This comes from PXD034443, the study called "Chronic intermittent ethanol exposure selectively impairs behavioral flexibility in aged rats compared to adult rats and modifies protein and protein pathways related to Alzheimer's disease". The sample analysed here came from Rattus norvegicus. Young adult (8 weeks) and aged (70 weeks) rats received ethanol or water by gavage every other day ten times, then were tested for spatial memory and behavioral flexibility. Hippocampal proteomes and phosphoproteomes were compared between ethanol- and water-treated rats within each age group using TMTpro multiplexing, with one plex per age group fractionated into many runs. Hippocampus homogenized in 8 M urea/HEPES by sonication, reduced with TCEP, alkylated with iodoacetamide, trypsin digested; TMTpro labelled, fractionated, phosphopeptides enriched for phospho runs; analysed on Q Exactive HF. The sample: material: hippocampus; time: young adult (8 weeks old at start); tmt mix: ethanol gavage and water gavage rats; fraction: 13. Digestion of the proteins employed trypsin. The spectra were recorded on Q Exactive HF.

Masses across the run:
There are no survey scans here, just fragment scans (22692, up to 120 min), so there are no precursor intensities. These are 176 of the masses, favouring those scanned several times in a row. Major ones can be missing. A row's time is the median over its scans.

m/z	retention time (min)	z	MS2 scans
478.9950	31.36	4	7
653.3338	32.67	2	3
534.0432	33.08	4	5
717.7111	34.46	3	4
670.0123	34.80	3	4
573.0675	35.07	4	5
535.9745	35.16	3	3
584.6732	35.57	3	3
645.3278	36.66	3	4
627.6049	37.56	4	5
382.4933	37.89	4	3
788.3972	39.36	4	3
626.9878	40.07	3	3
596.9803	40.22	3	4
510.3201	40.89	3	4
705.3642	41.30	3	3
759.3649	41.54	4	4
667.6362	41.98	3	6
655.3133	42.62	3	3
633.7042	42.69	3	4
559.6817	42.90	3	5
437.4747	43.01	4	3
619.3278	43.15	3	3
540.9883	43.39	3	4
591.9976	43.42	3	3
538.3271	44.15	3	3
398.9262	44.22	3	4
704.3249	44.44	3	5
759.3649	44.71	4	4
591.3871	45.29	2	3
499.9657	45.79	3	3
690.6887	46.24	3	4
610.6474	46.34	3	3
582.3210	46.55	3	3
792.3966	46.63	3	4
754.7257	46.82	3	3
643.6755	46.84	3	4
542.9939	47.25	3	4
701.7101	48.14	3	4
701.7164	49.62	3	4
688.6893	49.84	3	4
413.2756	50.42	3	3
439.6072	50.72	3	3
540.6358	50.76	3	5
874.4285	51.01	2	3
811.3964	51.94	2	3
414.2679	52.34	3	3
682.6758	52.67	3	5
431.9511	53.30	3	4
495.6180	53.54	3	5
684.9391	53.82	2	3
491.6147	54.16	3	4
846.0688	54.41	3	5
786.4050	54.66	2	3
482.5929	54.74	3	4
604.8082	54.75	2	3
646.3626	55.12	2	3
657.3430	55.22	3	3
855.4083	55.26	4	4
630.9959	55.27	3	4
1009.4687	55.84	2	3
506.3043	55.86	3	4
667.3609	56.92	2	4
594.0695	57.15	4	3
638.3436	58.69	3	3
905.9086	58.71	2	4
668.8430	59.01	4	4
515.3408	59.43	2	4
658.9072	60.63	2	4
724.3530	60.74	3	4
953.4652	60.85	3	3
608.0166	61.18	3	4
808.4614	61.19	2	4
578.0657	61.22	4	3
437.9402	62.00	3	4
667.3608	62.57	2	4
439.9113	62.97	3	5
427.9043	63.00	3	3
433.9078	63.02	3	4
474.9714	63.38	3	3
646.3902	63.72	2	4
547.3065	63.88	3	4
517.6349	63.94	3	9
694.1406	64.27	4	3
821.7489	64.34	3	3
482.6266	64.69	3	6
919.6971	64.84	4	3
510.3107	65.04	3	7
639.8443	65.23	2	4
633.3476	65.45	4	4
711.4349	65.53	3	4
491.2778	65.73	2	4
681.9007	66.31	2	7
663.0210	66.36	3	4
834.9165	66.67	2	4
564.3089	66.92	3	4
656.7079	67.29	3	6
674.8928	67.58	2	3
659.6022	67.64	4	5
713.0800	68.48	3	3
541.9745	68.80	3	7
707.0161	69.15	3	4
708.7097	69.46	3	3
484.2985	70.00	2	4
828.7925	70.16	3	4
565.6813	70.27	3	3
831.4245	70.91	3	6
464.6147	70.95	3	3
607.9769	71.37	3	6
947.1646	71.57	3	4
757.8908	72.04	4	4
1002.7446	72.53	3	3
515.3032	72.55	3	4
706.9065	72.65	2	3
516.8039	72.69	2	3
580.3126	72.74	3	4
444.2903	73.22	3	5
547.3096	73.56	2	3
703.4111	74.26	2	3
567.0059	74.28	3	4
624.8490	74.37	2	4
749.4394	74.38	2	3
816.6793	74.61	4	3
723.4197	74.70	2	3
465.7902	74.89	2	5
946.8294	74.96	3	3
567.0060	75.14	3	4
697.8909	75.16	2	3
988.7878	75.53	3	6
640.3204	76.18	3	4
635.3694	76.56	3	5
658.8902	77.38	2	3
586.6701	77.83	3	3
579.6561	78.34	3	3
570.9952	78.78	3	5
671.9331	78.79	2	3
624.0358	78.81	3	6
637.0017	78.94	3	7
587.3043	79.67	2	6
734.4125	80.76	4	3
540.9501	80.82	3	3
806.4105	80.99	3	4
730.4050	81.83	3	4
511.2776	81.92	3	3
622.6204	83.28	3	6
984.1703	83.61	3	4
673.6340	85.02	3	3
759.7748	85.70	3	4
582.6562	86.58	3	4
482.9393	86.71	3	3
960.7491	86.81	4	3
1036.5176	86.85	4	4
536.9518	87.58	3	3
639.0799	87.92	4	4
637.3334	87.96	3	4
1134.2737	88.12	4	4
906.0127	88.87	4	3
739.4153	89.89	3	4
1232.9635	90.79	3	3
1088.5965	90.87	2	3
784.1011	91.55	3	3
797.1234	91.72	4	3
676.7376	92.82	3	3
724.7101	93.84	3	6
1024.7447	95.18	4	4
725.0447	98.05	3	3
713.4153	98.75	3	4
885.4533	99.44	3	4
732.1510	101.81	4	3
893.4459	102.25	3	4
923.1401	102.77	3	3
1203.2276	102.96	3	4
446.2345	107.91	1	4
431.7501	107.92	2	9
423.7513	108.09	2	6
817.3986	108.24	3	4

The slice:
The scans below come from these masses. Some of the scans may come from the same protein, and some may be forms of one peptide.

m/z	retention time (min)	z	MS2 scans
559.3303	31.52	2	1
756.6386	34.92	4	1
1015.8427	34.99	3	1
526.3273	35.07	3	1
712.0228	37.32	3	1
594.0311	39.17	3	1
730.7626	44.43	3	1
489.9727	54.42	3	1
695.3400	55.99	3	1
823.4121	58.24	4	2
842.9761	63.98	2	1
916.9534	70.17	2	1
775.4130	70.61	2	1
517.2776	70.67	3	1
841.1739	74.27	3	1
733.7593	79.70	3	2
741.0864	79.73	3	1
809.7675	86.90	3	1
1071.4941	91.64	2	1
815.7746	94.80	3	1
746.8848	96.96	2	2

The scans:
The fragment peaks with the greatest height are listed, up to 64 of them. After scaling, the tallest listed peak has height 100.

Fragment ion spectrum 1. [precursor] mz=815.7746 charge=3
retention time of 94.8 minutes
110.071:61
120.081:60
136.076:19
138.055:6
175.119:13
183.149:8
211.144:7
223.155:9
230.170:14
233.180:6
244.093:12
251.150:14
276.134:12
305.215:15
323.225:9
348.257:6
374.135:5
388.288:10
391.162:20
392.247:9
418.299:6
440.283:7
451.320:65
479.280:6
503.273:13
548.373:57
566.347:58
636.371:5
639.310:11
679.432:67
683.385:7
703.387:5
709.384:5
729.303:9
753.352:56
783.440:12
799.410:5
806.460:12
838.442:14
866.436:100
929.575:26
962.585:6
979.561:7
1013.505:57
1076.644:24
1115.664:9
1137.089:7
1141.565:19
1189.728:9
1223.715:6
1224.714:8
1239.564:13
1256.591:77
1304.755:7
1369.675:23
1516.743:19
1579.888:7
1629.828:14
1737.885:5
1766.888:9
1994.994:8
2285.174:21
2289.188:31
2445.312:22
Fragment annotation: [(451.320, "y1"), (566.347, "y2"), (679.432, "y3"), (929.575, "y5"), (1076.644, "y6"), (1189.728, "y7"), (1304.755, "y8"), (1579.888, "y10"), (392.247, "b1"), (479.280, "b2"), (639.310, "b3"), (753.352, "b4"), (866.436, "b5"), (1013.505, "b6"), (1141.565, "b7"), (1256.591, "b8"), (1369.675, "b9"), (1516.743, "b10"), (1629.828, "b11"), (1766.888, "b12"), (1994.994, "b14"), (1239.564, "b8-NH3"), (838.442, "a5"), (2445.312, "precursor"), (223.155, "internal-LH-CO"), (244.093, "internal-QD"), (251.150, "internal-LH"), (276.134, "internal-FQ"), (391.162, "internal-FQD"), (110.071, "immonium H"), (120.081, "immonium F"), (305.215, "cleaved tag")]
Possible sequences:
1. (+304.21)-SSC(+57.02)NLFQDIFLHLDK(+304.21): 99%
From: Multiple inositol polyphosphate phosphatase 1 (Minpp1, O35217)

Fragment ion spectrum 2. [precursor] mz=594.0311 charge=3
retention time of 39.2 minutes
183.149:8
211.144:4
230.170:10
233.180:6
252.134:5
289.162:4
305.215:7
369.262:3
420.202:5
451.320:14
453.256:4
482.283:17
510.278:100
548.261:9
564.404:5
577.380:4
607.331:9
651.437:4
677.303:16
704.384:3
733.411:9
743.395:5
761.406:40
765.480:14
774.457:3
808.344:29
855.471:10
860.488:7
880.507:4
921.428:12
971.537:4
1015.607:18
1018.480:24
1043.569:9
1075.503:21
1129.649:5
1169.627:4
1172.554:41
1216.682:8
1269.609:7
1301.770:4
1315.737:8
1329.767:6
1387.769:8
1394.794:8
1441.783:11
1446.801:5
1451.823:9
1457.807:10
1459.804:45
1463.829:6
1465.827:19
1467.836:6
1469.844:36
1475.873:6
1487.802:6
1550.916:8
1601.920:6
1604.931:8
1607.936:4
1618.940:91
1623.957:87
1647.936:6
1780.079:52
Fragment annotation: [(451.320, "y1"), (564.404, "y2"), (651.437, "y3"), (765.480, "y4"), (880.507, "y5"), (1043.569, "y6"), (369.262, "b1++"), (1015.607, "b3"), (1129.649, "b4"), (1216.682, "b5"), (1329.767, "b6"), (1301.770, "a6"), (1780.079, "precursor"), (305.215, "cleaved tag")]
Possible sequences:
1. (+304.21)-K(+304.21)YDNSLK(+304.21): 90%
From: Glyceraldehyde-3-phosphate dehydrogenase (Gapdh, P04797)

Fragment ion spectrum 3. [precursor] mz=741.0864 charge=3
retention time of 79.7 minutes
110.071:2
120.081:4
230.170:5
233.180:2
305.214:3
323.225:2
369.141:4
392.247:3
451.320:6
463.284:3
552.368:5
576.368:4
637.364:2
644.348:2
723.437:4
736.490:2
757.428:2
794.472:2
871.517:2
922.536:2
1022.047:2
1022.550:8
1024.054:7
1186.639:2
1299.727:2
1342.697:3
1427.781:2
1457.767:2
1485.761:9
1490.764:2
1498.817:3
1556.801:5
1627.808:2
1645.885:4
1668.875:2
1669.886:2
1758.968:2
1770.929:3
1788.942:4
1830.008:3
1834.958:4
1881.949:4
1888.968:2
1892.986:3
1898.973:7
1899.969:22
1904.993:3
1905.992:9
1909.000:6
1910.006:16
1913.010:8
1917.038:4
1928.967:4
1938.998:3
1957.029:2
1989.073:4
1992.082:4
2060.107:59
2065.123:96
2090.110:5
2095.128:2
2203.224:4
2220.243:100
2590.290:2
Fragment annotation: [(451.320, "y1"), (552.368, "y2"), (736.490, "y4"), (1186.639, "y8"), (1299.727, "y9"), (1427.781, "y10"), (1498.817, "y11"), (1645.885, "y12"), (1758.968, "y13"), (1830.008, "y14"), (392.247, "b1"), (463.284, "b2"), (576.368, "b3"), (723.437, "b4"), (794.472, "b5"), (922.536, "b6"), (1485.761, "b11"), (1556.801, "b12"), (1669.886, "b13"), (1770.929, "b14"), (1457.767, "a11"), (120.081, "immonium F"), (305.214, "cleaved tag")]
Possible sequences:
1. (+304.21)-SALFAQLNQGEAITK(+304.21) + a sodium ion in place of a proton (+21.982 Da) (site open): 40%
From: Adenylyl cyclase-associated protein 2 (Cap2, P52481), if the peptide is right

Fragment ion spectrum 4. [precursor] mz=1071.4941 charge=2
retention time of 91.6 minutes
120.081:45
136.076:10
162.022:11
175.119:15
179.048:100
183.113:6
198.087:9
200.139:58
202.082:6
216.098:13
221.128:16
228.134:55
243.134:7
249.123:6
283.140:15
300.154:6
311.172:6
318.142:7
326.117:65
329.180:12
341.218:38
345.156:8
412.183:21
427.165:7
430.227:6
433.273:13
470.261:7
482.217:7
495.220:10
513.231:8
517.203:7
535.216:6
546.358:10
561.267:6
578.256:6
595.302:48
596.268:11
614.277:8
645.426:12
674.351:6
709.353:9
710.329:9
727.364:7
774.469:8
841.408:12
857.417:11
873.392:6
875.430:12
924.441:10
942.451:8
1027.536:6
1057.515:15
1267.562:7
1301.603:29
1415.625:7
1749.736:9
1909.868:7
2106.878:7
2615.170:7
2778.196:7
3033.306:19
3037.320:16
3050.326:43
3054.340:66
Fragment annotation: [(179.048, "y1"), (326.117, "y2"), (427.165, "y3"), (1267.562, "y11"), (228.134, "b2"), (341.218, "b3"), (470.261, "b4"), (674.351, "b6"), (875.430, "b8"), (857.417, "b8-H2O"), (200.139, "a2"), (283.140, "internal-PGQ"), (300.154, "internal-IEG"), (311.172, "internal-TLN-H2O"), (329.180, "internal-TLN"), (412.183, "internal-PGQE"), (430.227, "internal-TTLN"), (513.231, "internal-PGQET"), (614.277, "internal-PGQETT"), (120.081, "immonium F")]
Possible sequences:
1. NLIEGFNSPGQETTLNTFC(+57.02): 90%
From: MAP7 domain-containing protein 2 (Map7d2, D4A4L4)

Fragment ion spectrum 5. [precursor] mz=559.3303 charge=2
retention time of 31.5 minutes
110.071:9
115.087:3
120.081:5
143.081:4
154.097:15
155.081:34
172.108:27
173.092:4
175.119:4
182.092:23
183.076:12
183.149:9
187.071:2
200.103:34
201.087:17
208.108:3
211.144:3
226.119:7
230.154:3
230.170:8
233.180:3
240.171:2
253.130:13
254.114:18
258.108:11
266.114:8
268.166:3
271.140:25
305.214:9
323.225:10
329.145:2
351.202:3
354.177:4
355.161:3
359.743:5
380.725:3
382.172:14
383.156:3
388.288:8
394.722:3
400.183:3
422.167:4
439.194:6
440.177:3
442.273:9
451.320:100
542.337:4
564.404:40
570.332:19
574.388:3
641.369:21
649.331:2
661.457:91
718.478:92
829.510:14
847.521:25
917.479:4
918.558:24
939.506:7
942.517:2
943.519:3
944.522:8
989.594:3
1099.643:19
Fragment annotation: [(451.320, "y1"), (564.404, "y2"), (661.457, "y3"), (718.478, "y4"), (359.743, "y4++"), (847.521, "y5"), (918.558, "y6"), (989.594, "y7"), (200.103, "b2"), (271.140, "b3"), (400.183, "b4"), (829.510, "y5-H2O"), (182.092, "b2-H2O"), (183.076, "b2-NH3"), (253.130, "b3-H2O"), (254.114, "b3-NH3"), (382.172, "b4-H2O"), (383.156, "b4-NH3"), (439.194, "b5-H2O"), (440.177, "b5-NH3"), (649.331, "b7-H2O"), (172.108, "a2"), (115.087, "internal-AA-CO"), (143.081, "internal-AA"), (155.081, "internal-GP"), (173.092, "internal-AE-CO"), (183.149, "internal-PL-CO"), (187.071, "internal-EG"), (201.087, "internal-AE"), (211.144, "internal-PL"), (258.108, "internal-AEG"), (268.166, "internal-GPL"), (329.145, "internal-AAEG"), (355.161, "internal-AEGP"), (305.214, "cleaved tag")]
Possible sequences:
1. QAAEGPLK(+304.21): 99%
From: Glyceraldehyde-3-phosphate dehydrogenase (Gapdh, P04797)

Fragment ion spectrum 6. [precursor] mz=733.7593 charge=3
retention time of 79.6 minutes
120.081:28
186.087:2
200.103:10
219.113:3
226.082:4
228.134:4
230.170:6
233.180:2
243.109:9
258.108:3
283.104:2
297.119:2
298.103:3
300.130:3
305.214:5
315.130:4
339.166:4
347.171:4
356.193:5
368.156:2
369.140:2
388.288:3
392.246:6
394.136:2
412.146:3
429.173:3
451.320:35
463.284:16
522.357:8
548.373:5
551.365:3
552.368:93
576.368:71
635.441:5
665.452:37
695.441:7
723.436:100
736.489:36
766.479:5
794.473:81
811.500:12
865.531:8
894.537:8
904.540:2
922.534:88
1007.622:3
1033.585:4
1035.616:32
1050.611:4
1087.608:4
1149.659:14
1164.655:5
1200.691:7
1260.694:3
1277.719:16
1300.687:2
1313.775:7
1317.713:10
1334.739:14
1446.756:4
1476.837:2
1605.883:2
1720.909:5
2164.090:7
Fragment annotation: [(451.320, "y1"), (552.368, "y2"), (665.452, "y3"), (736.489, "y4"), (865.531, "y5"), (1050.611, "y7"), (1164.655, "y8"), (1476.837, "y11"), (392.246, "b1"), (463.284, "b2"), (576.368, "b3"), (723.436, "b4"), (794.473, "b5"), (922.534, "b6"), (1035.616, "b7"), (1149.659, "b8"), (1277.719, "b9"), (1334.739, "b10"), (904.540, "y6-H2O"), (1033.585, "y7-NH3"), (1605.883, "y12-H2O"), (1260.694, "b9-NH3"), (1317.713, "b10-NH3"), (1446.756, "b11-NH3"), (548.373, "a3"), (695.441, "a4"), (766.479, "a5"), (894.537, "a6"), (1007.622, "a7"), (186.087, "internal-QG"), (200.103, "internal-AQ"), (219.113, "internal-FA"), (228.134, "internal-LN"), (243.109, "internal-NQ"), (258.108, "internal-GEA"), (297.119, "internal-QGE-H2O"), (300.130, "internal-NQG"), (315.130, "internal-QGE"), (347.171, "internal-FAQ"), (356.193, "internal-QLN"), (429.173, "internal-NQGE"), (120.081, "immonium F"), (305.214, "cleaved tag")]
Possible sequences:
1. (+304.21)-SALFAQLNQGEAITK(+304.21): 99%
From: Adenylyl cyclase-associated protein 2 (Cap2, P52481)

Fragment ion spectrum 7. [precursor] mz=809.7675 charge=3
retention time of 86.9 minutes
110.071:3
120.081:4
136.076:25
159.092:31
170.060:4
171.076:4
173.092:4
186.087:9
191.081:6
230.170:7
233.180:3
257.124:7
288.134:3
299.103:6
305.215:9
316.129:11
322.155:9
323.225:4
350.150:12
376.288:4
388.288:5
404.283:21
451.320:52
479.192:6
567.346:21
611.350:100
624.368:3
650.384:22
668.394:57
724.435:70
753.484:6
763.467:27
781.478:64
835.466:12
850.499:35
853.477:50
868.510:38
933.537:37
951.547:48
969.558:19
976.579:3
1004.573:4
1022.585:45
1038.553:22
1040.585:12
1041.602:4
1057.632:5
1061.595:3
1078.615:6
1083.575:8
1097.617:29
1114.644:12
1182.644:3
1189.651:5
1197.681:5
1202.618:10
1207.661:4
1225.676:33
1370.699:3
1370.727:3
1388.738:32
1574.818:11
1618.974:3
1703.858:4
Fragment annotation: [(451.320, "y1"), (611.350, "y2"), (724.435, "y3"), (853.477, "y4"), (1202.618, "y6"), (404.283, "b1"), (567.346, "b2"), (668.394, "b3"), (781.478, "b4"), (868.510, "b5"), (969.558, "b6"), (1040.585, "b7"), (1097.617, "b8"), (1225.676, "b9"), (1388.738, "b10"), (1574.818, "b11"), (1703.858, "b12"), (835.466, "y4-H2O"), (650.384, "b3-H2O"), (763.467, "b4-H2O"), (850.499, "b5-H2O"), (951.547, "b6-H2O"), (1022.585, "b7-H2O"), (1207.661, "b9-H2O"), (1370.727, "b10-H2O"), (376.288, "a1"), (753.484, "a4"), (1197.681, "a9"), (173.092, "internal-TA"), (186.087, "internal-GQ"), (257.124, "internal-AGQ"), (288.134, "internal-WE-CO"), (316.129, "internal-WE"), (322.155, "internal-YW-CO"), (350.150, "internal-YW"), (479.192, "internal-YWE"), (136.076, "immonium Y"), (159.092, "immonium W"), (305.215, "cleaved tag")]
Possible sequences:
1. (+304.21)-VYTLSTAGQYWELC(+57.02)K(+304.21): 99%
From: Tectonin beta-propeller repeat-containing protein 1 (Tecpr1, Q3ZBA0)

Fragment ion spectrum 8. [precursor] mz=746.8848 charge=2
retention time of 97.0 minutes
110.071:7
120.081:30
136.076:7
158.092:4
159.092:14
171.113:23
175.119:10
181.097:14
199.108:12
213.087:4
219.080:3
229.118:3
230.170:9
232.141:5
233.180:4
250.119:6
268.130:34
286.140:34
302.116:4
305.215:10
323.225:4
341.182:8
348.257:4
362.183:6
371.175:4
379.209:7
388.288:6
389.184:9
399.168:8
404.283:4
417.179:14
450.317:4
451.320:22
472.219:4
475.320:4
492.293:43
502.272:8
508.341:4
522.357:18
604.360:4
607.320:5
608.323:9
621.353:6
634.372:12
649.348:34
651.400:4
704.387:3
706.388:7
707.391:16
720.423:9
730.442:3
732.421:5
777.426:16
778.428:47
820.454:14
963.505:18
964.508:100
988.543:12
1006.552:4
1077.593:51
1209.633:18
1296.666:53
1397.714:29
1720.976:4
Fragment annotation: [(175.119, "y1"), (232.141, "y2"), (379.209, "y3"), (492.293, "y4"), (607.320, "y5"), (706.388, "y6"), (777.426, "y7"), (963.505, "y8"), (199.108, "b2"), (286.140, "b3"), (417.179, "b4"), (158.092, "y1-NH3"), (362.183, "y3-NH3"), (181.097, "b2-H2O"), (268.130, "b3-H2O"), (399.168, "b4-H2O"), (171.113, "a2"), (389.184, "a4"), (472.219, "internal-WAVD"), (120.081, "immonium F"), (159.092, "immonium W")]
Possible sequences:
1. PTSMLWAVDLFGR: 99%
From: Tectonin beta-propeller repeat-containing protein 1 (Tecpr1, Q3ZBA0)

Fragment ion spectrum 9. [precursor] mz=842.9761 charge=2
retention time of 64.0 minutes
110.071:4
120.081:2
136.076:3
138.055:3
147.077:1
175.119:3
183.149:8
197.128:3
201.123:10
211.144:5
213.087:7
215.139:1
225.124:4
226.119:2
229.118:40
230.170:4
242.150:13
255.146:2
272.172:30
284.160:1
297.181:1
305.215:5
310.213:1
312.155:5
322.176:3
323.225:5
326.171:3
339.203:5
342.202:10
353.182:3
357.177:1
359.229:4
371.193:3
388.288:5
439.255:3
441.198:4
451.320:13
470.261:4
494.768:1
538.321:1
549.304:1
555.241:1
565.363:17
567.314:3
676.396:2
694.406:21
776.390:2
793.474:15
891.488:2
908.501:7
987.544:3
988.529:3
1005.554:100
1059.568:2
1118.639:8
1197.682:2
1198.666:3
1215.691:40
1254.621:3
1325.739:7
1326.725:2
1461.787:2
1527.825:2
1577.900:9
Fragment annotation: [(451.320, "y1"), (565.363, "y2"), (694.406, "y3"), (793.474, "y4"), (908.501, "y5"), (1005.554, "y6"), (1118.639, "y7"), (1215.691, "y8"), (229.118, "b2"), (342.202, "b3"), (470.261, "b4"), (567.314, "b5"), (676.396, "y3-H2O"), (987.544, "y6-H2O"), (988.529, "y6-NH3"), (494.768, "y6-NH3++"), (1197.682, "y8-H2O"), (1198.666, "y8-NH3"), (1325.739, "y9-H2O"), (1326.725, "y9-NH3"), (549.304, "b5-H2O"), (201.123, "a2"), (183.149, "internal-PL-CO"), (211.144, "internal-PL"), (213.087, "internal-PD"), (226.119, "internal-QP"), (242.150, "internal-IQ"), (312.155, "internal-PDV"), (326.171, "internal-LPD"), (339.203, "internal-IQP"), (353.182, "internal-EIQ-H2O"), (371.193, "internal-EIQ"), (441.198, "internal-PDVE"), (555.241, "internal-PDVEN"), (305.215, "cleaved tag")]
Possible sequences:
1. VEIQPLPDVENK(+304.21): 99%
From: MAP7 domain-containing protein 2 (Map7d2, D4A4L4)

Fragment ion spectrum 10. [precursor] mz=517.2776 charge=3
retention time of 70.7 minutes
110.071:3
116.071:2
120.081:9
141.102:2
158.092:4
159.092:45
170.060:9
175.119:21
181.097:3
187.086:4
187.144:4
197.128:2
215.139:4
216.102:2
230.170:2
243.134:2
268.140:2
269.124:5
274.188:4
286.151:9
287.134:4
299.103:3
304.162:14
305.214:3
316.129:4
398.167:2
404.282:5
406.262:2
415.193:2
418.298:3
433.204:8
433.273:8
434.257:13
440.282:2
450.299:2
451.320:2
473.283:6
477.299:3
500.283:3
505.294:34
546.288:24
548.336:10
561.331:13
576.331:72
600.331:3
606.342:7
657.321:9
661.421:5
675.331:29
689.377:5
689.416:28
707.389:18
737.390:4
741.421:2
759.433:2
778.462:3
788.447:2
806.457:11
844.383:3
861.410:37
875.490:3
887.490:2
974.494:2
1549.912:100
Fragment annotation: [(175.119, "y1"), (304.162, "y2"), (433.204, "y3"), (546.288, "y4"), (675.331, "y5"), (861.410, "y6"), (974.494, "y7"), (434.257, "b1"), (505.294, "b2"), (576.331, "b3"), (689.416, "b4"), (875.490, "b5"), (158.092, "y1-NH3"), (286.151, "y2-H2O"), (287.134, "y2-NH3"), (415.193, "y3-H2O"), (657.321, "y5-H2O"), (844.383, "y6-NH3"), (406.262, "a1"), (477.299, "a2"), (548.336, "a3"), (661.421, "a4"), (215.139, "internal-EL-CO"), (243.134, "internal-EL"), (316.129, "internal-WE"), (159.092, "immonium W"), (305.214, "cleaved tag")]
Possible sequences:
1. (+304.21)-EAAIWELEER: 99%
From: STE20-like serine/threonine-protein kinase (Slk, O08815)

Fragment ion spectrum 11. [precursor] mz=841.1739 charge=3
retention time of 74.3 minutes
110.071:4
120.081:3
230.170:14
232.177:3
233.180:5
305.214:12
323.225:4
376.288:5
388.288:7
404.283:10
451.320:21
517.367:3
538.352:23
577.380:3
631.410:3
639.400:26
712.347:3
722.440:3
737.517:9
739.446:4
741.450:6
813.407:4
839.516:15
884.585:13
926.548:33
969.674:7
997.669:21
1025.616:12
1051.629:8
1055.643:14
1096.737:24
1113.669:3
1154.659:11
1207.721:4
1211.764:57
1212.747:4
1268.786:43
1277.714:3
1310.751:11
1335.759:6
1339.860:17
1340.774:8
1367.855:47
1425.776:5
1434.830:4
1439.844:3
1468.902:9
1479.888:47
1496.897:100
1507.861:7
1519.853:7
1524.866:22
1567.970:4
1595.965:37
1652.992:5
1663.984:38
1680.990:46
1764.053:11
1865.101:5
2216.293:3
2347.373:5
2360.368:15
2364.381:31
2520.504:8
Fragment annotation: [(451.320, "y1"), (538.352, "y2"), (639.400, "y3"), (839.516, "y5"), (926.548, "y6"), (1025.616, "y7"), (1154.659, "y8"), (1310.751, "y10"), (1425.776, "y11"), (737.517, "b1"), (884.585, "b2"), (997.669, "b3"), (1096.737, "b4"), (1211.764, "b5"), (1268.786, "b6"), (1367.855, "b7"), (1496.897, "b8"), (1595.965, "b9"), (722.440, "y4-H2O"), (1764.053, "b11-H2O"), (1865.101, "b12-H2O"), (969.674, "a3"), (1339.860, "a7"), (1468.902, "a8"), (1567.970, "a9"), (120.081, "immonium F"), (305.214, "cleaved tag")]
Possible sequences:
1. (+304.21)-K(+304.21)FIVDGVEVSVTTSK(+304.21): 99%
From: STE20-like serine/threonine-protein kinase (Slk, O08815)

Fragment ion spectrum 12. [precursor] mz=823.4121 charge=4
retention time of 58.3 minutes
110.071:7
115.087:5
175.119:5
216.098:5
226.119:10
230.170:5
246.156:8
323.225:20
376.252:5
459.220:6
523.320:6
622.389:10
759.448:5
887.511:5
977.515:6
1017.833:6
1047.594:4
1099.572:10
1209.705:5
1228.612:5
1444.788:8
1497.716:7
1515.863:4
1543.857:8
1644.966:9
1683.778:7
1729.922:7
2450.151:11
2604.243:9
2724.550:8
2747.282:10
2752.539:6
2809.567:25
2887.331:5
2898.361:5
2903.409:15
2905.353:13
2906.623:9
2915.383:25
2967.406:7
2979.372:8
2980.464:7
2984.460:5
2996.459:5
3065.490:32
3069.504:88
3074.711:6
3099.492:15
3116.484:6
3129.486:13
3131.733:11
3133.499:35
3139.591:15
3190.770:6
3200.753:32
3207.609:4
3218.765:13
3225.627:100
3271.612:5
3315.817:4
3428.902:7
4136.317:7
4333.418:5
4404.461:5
Fragment annotation: no assignments
Possible sequences: unidentified

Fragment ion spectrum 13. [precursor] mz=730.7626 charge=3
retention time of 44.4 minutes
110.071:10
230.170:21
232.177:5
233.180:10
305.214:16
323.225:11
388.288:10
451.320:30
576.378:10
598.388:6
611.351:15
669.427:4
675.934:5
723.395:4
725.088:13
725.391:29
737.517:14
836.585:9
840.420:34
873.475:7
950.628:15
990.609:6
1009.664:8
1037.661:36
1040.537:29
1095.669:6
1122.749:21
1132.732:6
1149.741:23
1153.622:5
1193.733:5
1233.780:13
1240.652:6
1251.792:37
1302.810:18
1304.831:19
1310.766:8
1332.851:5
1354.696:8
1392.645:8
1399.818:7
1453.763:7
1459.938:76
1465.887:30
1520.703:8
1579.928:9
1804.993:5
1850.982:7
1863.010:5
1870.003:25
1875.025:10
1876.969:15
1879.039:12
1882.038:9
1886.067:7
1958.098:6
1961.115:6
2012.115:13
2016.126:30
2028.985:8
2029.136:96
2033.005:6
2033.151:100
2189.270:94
Fragment annotation: [(451.320, "y1"), (611.351, "y2"), (725.391, "y3"), (840.420, "y4"), (1040.537, "y6"), (1153.622, "y7"), (1240.652, "y8"), (1354.696, "y9"), (1453.763, "y10"), (737.517, "b1"), (836.585, "b2"), (950.628, "b3"), (1037.661, "b4"), (1251.792, "b6"), (675.934, "b7++"), (1465.887, "b8"), (1579.928, "b9"), (1132.732, "b5-H2O"), (1233.780, "b6-H2O"), (1332.851, "b7-H2O"), (1009.664, "a4"), (725.088, "precursor-NH3+++"), (305.214, "cleaved tag")]
Possible sequences:
1. (+304.21)-K(+304.21)VNSITVDNC(+57.02)K(+304.21): 99%
From: Adenylyl cyclase-associated protein 2 (Cap2, P52481)

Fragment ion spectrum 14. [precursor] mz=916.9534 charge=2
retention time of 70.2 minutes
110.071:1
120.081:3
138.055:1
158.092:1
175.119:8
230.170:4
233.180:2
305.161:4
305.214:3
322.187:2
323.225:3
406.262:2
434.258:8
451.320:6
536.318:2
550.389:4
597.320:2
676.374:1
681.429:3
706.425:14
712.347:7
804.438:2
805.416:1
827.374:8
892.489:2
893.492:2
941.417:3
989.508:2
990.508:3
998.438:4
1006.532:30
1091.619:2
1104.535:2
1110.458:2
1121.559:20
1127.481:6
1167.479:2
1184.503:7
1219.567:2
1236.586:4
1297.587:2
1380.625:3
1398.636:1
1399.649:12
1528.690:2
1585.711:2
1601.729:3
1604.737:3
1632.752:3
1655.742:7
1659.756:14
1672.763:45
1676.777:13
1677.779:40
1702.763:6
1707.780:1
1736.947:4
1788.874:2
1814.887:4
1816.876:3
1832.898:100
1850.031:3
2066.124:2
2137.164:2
Fragment annotation: [(175.119, "y1"), (322.187, "y2"), (536.318, "y4"), (706.425, "y6"), (892.489, "y8"), (1006.532, "y9"), (1121.559, "y10"), (1236.586, "y11"), (1399.649, "y12"), (434.258, "b1"), (597.320, "b2"), (712.347, "b3"), (827.374, "b4"), (941.417, "b5"), (998.438, "b6"), (1127.481, "b7"), (1184.503, "b8"), (1297.587, "b9"), (1398.636, "b10"), (158.092, "y1-NH3"), (305.161, "y2-NH3"), (989.508, "y9-NH3"), (1104.535, "y10-NH3"), (1219.567, "y11-NH3"), (1110.458, "b7-NH3"), (1167.479, "b8-NH3"), (1380.625, "b10-H2O"), (406.262, "a1"), (1832.898, "precursor"), (120.081, "immonium F"), (305.214, "cleaved tag"), (893.492, "y8 isotope")]
Possible sequences:
1. (+304.21)-EYDDNGEGITIFR: 99%
From: Protein disulfide-isomerase A3 (Pdia3, P11598)

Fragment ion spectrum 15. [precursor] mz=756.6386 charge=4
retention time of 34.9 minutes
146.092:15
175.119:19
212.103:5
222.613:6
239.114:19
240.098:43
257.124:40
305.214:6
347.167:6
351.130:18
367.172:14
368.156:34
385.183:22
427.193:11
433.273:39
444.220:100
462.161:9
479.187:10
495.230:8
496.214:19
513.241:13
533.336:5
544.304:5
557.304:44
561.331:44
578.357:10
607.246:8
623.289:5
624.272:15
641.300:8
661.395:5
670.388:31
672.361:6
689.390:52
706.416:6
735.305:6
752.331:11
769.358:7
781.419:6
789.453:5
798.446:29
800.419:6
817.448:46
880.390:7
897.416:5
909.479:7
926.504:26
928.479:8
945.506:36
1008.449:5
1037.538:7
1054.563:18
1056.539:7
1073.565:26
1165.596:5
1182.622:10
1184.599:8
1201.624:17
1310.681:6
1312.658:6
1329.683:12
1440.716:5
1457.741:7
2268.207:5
Fragment annotation: [(175.119, "y1"), (347.167, "y3"), (444.220, "y4"), (222.613, "y4++"), (557.304, "y5"), (670.388, "y6"), (798.446, "y7"), (926.504, "y8"), (1054.563, "y9"), (1182.622, "y10"), (1310.681, "y11"), (433.273, "b1"), (561.331, "b2"), (689.390, "b3"), (817.448, "b4"), (945.506, "b5"), (1073.565, "b6"), (1201.624, "b7"), (1329.683, "b8"), (1457.741, "b9"), (427.193, "y4-NH3"), (781.419, "y7-NH3"), (909.479, "y8-NH3"), (1037.538, "y9-NH3"), (1165.596, "y10-NH3"), (544.304, "b2-NH3"), (672.361, "b3-NH3"), (800.419, "b4-NH3"), (928.479, "b5-NH3"), (1056.539, "b6-NH3"), (1184.599, "b7-NH3"), (1312.658, "b8-NH3"), (1440.716, "b9-NH3"), (533.336, "a2"), (661.395, "a3"), (789.453, "a4"), (257.124, "internal-QQ"), (385.183, "internal-QQQ"), (513.241, "internal-QQQQ"), (305.214, "cleaved tag")]
Possible sequences:
1. (+304.21)-QQQQQQQQQQQQQQQQILPGDR: 99%
From: Misshapen-like kinase 1 (Mink1, F1LP90)

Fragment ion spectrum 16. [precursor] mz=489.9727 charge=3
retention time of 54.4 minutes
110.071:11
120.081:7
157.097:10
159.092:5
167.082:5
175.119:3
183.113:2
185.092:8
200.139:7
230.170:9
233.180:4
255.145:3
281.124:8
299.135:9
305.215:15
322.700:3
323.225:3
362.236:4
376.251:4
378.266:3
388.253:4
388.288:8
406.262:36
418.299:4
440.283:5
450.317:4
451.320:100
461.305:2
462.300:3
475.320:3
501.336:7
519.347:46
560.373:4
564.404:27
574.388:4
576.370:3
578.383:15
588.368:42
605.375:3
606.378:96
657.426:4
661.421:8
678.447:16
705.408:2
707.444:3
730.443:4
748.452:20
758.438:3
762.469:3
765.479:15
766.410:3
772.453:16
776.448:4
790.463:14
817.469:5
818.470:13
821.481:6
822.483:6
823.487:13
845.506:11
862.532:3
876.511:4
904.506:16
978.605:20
Fragment annotation: [(451.320, "y1"), (564.404, "y2"), (678.447, "y3"), (765.479, "y4"), (862.532, "y5"), (406.262, "b1"), (519.347, "b2"), (606.378, "b3"), (790.463, "b5"), (904.506, "b6"), (661.421, "y3-NH3"), (748.452, "y4-NH3"), (845.506, "y5-NH3"), (501.336, "b2-H2O"), (588.368, "b3-H2O"), (772.453, "b5-H2O"), (378.266, "a1"), (578.383, "a3"), (762.469, "a5"), (876.511, "a6"), (157.097, "internal-SP-CO"), (167.082, "internal-SP-H2O"), (185.092, "internal-SP"), (281.124, "internal-PSN-H2O"), (299.135, "internal-PSN"), (305.215, "cleaved tag")]
Possible sequences:
1. (+304.21)-TLSPSNLK(+304.21): 99%
From: Microtubule-associated protein 7 (Map7, F1MA82)

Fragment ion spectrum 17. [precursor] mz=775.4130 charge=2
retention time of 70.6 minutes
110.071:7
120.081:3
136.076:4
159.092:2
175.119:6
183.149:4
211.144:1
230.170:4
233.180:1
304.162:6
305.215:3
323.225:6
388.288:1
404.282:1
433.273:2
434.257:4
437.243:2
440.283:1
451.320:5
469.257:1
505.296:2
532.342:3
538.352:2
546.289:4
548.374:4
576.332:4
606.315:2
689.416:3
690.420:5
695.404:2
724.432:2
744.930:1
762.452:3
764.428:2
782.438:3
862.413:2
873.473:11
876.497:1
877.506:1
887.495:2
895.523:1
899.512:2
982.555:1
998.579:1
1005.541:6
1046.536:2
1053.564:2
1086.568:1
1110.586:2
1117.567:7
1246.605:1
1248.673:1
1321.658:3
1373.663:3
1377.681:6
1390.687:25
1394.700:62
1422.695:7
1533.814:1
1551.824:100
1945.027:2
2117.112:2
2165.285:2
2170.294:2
Same neutral mass as scan 10, in a different charge state and at about the same time. Recurring here: scan 10's b1, b2, b3, b4, y1, y2 and y4.
Fragment annotation: [(175.119, "y1"), (304.162, "y2"), (546.289, "y4"), (434.257, "b1"), (505.296, "b2"), (576.332, "b3"), (689.416, "b4"), (159.092, "immonium W"), (305.215, "cleaved tag")]
Possible sequences:
1. (+304.21)-EAAIWELEER: 90%
From: STE20-like serine/threonine-protein kinase (Slk, O08815)

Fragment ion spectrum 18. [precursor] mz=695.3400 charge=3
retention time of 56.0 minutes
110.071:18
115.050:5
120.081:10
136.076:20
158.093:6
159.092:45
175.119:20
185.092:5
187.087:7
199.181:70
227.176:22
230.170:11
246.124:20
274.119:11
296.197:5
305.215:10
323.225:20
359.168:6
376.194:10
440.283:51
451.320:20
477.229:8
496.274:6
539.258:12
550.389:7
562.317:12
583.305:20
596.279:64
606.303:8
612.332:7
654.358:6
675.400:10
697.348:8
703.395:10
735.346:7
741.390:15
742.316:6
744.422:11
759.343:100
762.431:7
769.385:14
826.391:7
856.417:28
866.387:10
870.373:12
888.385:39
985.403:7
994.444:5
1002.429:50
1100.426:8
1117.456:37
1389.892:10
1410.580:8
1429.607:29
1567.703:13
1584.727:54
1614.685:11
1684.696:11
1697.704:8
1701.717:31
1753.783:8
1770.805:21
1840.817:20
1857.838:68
Fragment annotation: [(175.119, "y1"), (376.194, "y3"), (539.258, "y4"), (596.279, "y5"), (759.343, "y6"), (888.385, "y7"), (1002.429, "y8"), (1117.456, "y9"), (158.093, "y1-NH3"), (359.168, "y3-NH3"), (742.316, "y6-NH3"), (870.373, "y7-H2O"), (985.403, "y8-NH3"), (1100.426, "y9-NH3"), (136.076, "immonium Y"), (159.092, "immonium W"), (305.215, "cleaved tag")]
Possible sequences:
1. (+304.21)-LISWYDNEYGYSNR: 90%
From: Glyceraldehyde-3-phosphate dehydrogenase (Gapdh, P04797)

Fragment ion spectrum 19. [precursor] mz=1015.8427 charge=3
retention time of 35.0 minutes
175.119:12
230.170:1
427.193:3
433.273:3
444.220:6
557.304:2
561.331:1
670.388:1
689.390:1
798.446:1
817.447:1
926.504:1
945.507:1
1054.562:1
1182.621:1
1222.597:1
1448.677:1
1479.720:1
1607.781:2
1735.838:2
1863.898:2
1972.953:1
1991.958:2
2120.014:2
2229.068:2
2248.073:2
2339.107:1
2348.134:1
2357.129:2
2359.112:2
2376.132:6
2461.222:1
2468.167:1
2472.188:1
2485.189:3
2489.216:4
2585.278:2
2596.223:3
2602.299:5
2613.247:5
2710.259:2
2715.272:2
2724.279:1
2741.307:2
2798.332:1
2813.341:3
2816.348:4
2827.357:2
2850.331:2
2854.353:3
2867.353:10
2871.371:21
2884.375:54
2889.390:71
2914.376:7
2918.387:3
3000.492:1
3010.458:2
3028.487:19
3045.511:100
Fragment annotation: no assignments
Possible sequences: no reliable match

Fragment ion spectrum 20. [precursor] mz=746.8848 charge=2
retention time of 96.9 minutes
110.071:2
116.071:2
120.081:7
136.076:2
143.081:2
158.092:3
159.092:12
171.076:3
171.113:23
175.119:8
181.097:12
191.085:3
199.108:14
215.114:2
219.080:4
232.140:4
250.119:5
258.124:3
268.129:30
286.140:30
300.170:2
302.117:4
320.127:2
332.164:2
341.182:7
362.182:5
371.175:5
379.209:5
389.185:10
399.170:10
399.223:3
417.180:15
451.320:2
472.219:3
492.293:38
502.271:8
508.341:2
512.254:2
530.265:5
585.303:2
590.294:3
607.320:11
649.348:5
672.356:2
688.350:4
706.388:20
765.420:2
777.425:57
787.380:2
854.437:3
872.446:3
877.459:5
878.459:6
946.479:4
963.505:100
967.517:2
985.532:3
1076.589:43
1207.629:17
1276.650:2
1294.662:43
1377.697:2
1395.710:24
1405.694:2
The same precursor as scan 8 and at about the same time. Recurring here: that scan's y1, y2, y3, y4, y5, y6, y7 and y8.
Fragment annotation: [(175.119, "y1"), (232.140, "y2"), (379.209, "y3"), (492.293, "y4"), (607.320, "y5"), (706.388, "y6"), (777.425, "y7"), (963.505, "y8"), (1076.589, "y9"), (1207.629, "y10"), (1294.662, "y11"), (1395.710, "y12"), (199.108, "b2"), (286.140, "b3"), (417.180, "b4"), (530.265, "b5"), (787.380, "b7"), (158.092, "y1-NH3"), (215.114, "y2-NH3"), (362.182, "y3-NH3"), (590.294, "y5-NH3"), (946.479, "y8-NH3"), (1276.650, "y11-H2O"), (1377.697, "y12-H2O"), (181.097, "b2-H2O"), (268.129, "b3-H2O"), (399.170, "b4-H2O"), (512.254, "b5-H2O"), (171.113, "a2"), (389.185, "a4"), (502.271, "a5"), (191.085, "internal-SM-CO"), (219.080, "internal-SM"), (258.124, "internal-WA"), (300.170, "internal-LW"), (302.117, "internal-TSM-H2O"), (320.127, "internal-TSM"), (332.164, "internal-SML"), (399.223, "internal-AVDL"), (472.219, "internal-WAVD"), (120.081, "immonium F"), (159.092, "immonium W")]
Possible sequences:
1. PTSMLWAVDLFGR: 99%
From: Tectonin beta-propeller repeat-containing protein 1 (Tecpr1, Q3ZBA0)

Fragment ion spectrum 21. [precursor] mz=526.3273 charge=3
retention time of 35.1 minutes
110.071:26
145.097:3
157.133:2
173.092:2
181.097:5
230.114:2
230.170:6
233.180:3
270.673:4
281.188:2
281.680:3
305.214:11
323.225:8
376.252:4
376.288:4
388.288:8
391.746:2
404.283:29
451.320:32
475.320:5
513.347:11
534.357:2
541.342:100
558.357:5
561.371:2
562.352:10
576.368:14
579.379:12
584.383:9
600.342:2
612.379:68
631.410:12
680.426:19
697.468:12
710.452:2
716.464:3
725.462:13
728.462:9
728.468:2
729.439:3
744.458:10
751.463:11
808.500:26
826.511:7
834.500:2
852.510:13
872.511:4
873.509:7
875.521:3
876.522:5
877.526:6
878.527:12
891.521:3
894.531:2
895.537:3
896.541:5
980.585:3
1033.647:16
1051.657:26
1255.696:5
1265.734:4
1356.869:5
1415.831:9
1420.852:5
Fragment annotation: [(451.320, "y1"), (579.379, "y2"), (680.426, "y3"), (751.463, "y4"), (852.510, "y5"), (404.283, "b1"), (541.342, "b2"), (612.379, "b3"), (725.462, "b4"), (826.511, "b5"), (561.371, "y2-H2O"), (562.352, "y2-NH3"), (281.680, "y2-NH3++"), (834.500, "y5-H2O"), (808.500, "b5-H2O"), (980.585, "b7-H2O"), (376.288, "a1"), (513.347, "a2"), (584.383, "a3"), (697.468, "a4"), (145.097, "internal-TA-CO"), (173.092, "internal-TA"), (230.114, "internal-TQ"), (110.071, "immonium H"), (305.214, "cleaved tag")]
Possible sequences:
1. (+304.21)-VHAITATQK(+304.21): 99%
From: Glyceraldehyde-3-phosphate dehydrogenase (Gapdh, P04797)

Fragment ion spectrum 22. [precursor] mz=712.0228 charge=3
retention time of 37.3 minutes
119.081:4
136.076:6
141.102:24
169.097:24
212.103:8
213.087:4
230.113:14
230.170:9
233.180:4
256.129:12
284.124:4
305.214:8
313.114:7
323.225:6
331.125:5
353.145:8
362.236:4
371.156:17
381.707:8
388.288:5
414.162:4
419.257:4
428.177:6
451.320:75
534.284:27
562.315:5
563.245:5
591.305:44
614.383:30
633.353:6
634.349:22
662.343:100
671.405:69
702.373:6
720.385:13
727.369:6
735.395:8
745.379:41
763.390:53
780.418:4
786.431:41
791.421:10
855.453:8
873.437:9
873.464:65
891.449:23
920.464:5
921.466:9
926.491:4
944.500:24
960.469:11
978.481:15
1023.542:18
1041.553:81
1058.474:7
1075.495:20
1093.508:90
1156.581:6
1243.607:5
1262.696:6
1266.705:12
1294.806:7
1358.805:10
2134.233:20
Fragment annotation: [(451.320, "y1"), (614.383, "y2"), (671.405, "y3"), (786.431, "y4"), (873.464, "y5"), (944.500, "y6"), (1041.553, "y7"), (1156.581, "y8"), (1243.607, "y9"), (362.236, "b1"), (419.257, "b2"), (534.284, "b3"), (591.305, "b4"), (662.343, "b5"), (763.390, "b6"), (891.449, "b7"), (978.481, "b8"), (1093.508, "b9"), (855.453, "y5-H2O"), (926.491, "y6-H2O"), (1023.542, "y7-H2O"), (745.379, "b6-H2O"), (873.437, "b7-H2O"), (960.469, "b8-H2O"), (1075.495, "b9-H2O"), (634.349, "a5"), (735.395, "a6"), (141.102, "internal-PA-CO"), (169.097, "internal-PA"), (212.103, "internal-TQ-H2O"), (213.087, "internal-DP"), (230.113, "internal-TQ"), (256.129, "internal-PAS"), (284.124, "internal-DPA"), (313.114, "internal-QSD-H2O"), (331.125, "internal-QSD"), (371.156, "internal-SDPA"), (428.177, "internal-QSDP"), (136.076, "immonium Y"), (305.214, "cleaved tag")]
Possible sequences:
1. (+304.21)-GGDGATQSDPASDGYK(+304.21): 99%
From: Microtubule-associated protein 7 (Map7, F1MA82)

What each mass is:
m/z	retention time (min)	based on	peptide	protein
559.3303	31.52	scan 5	QAAEGPLK(+304.21)	Gapdh
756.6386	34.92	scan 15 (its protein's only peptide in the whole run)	(+304.21)-QQQQQQQQQQQQQQQQILPGDR	Mink1 (rests on one peptide)
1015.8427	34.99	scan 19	unassigned	-
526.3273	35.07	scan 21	(+304.21)-VHAITATQK(+304.21)	Gapdh
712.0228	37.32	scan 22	(+304.21)-GGDGATQSDPASDGYK(+304.21)	Map7
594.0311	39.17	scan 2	(+304.21)-K(+304.21)YDNSLK(+304.21)	Gapdh
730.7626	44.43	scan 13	(+304.21)-K(+304.21)VNSITVDNC(+57.02)K(+304.21)	Cap2
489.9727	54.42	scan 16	(+304.21)-TLSPSNLK(+304.21)	Map7
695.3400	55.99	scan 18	(+304.21)-LISWYDNEYGYSNR	Gapdh
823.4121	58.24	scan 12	unassigned	-
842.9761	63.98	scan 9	VEIQPLPDVENK(+304.21)	Map7d2
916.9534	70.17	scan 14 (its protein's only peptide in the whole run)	(+304.21)-EYDDNGEGITIFR	Pdia3 (rests on one peptide)
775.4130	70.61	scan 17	(+304.21)-EAAIWELEER	Slk
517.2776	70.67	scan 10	(+304.21)-EAAIWELEER	Slk
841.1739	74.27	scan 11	(+304.21)-K(+304.21)FIVDGVEVSVTTSK(+304.21)	Slk
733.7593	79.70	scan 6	(+304.21)-SALFAQLNQGEAITK(+304.21)	Cap2
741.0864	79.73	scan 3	(+304.21)-SALFAQLNQGEAITK(+304.21) with a sodium ion in place of a proton (+21.982 Da); the site is not settled (only a guess)	Cap2, if the peptide is right
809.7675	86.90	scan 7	(+304.21)-VYTLSTAGQYWELC(+57.02)K(+304.21)	Tecpr1
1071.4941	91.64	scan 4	NLIEGFNSPGQETTLNTFC(+57.02)	Map7d2
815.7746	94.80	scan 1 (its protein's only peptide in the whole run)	(+304.21)-SSC(+57.02)NLFQDIFLHLDK(+304.21)	Minpp1 (rests on one peptide)
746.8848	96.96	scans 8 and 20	PTSMLWAVDLFGR	Tecpr1

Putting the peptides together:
- Scans 2, 5, 18 and 21: 4 peptides of Glyceraldehyde-3-phosphate dehydrogenase (Gapdh, P04797). These scans cover residues 137-143, 176-184, 262-269 and 308-321 of its 333 residues.
- Scans 4 and 9: 2 peptides of MAP7 domain-containing protein 2 (Map7d2, D4A4L4). These scans cover residues 598-609 and 745-763 of its 763 residues.
- Scans 6 and 13: 2 peptides of Adenylyl cyclase-associated protein 2 (Cap2, P52481). These scans cover residues 262-276 and 369-379 of its 477 residues. Scan 3 may belong here too.
- Scans 7, 8 and 20: 2 peptides of Tectonin beta-propeller repeat-containing protein 1 (Tecpr1, Q3ZBA0). These scans cover residues 2-29 of its 1166 residues.
- Scans 10, 11 and 17: 2 peptides of STE20-like serine/threonine-protein kinase (Slk, O08815). These scans cover residues 796-810 and 973-982 of its 1206 residues.
- Scans 16 and 22: 2 peptides of Microtubule-associated protein 7 (Map7, F1MA82). These scans cover residues 13-28 and 320-327 of its 731 residues.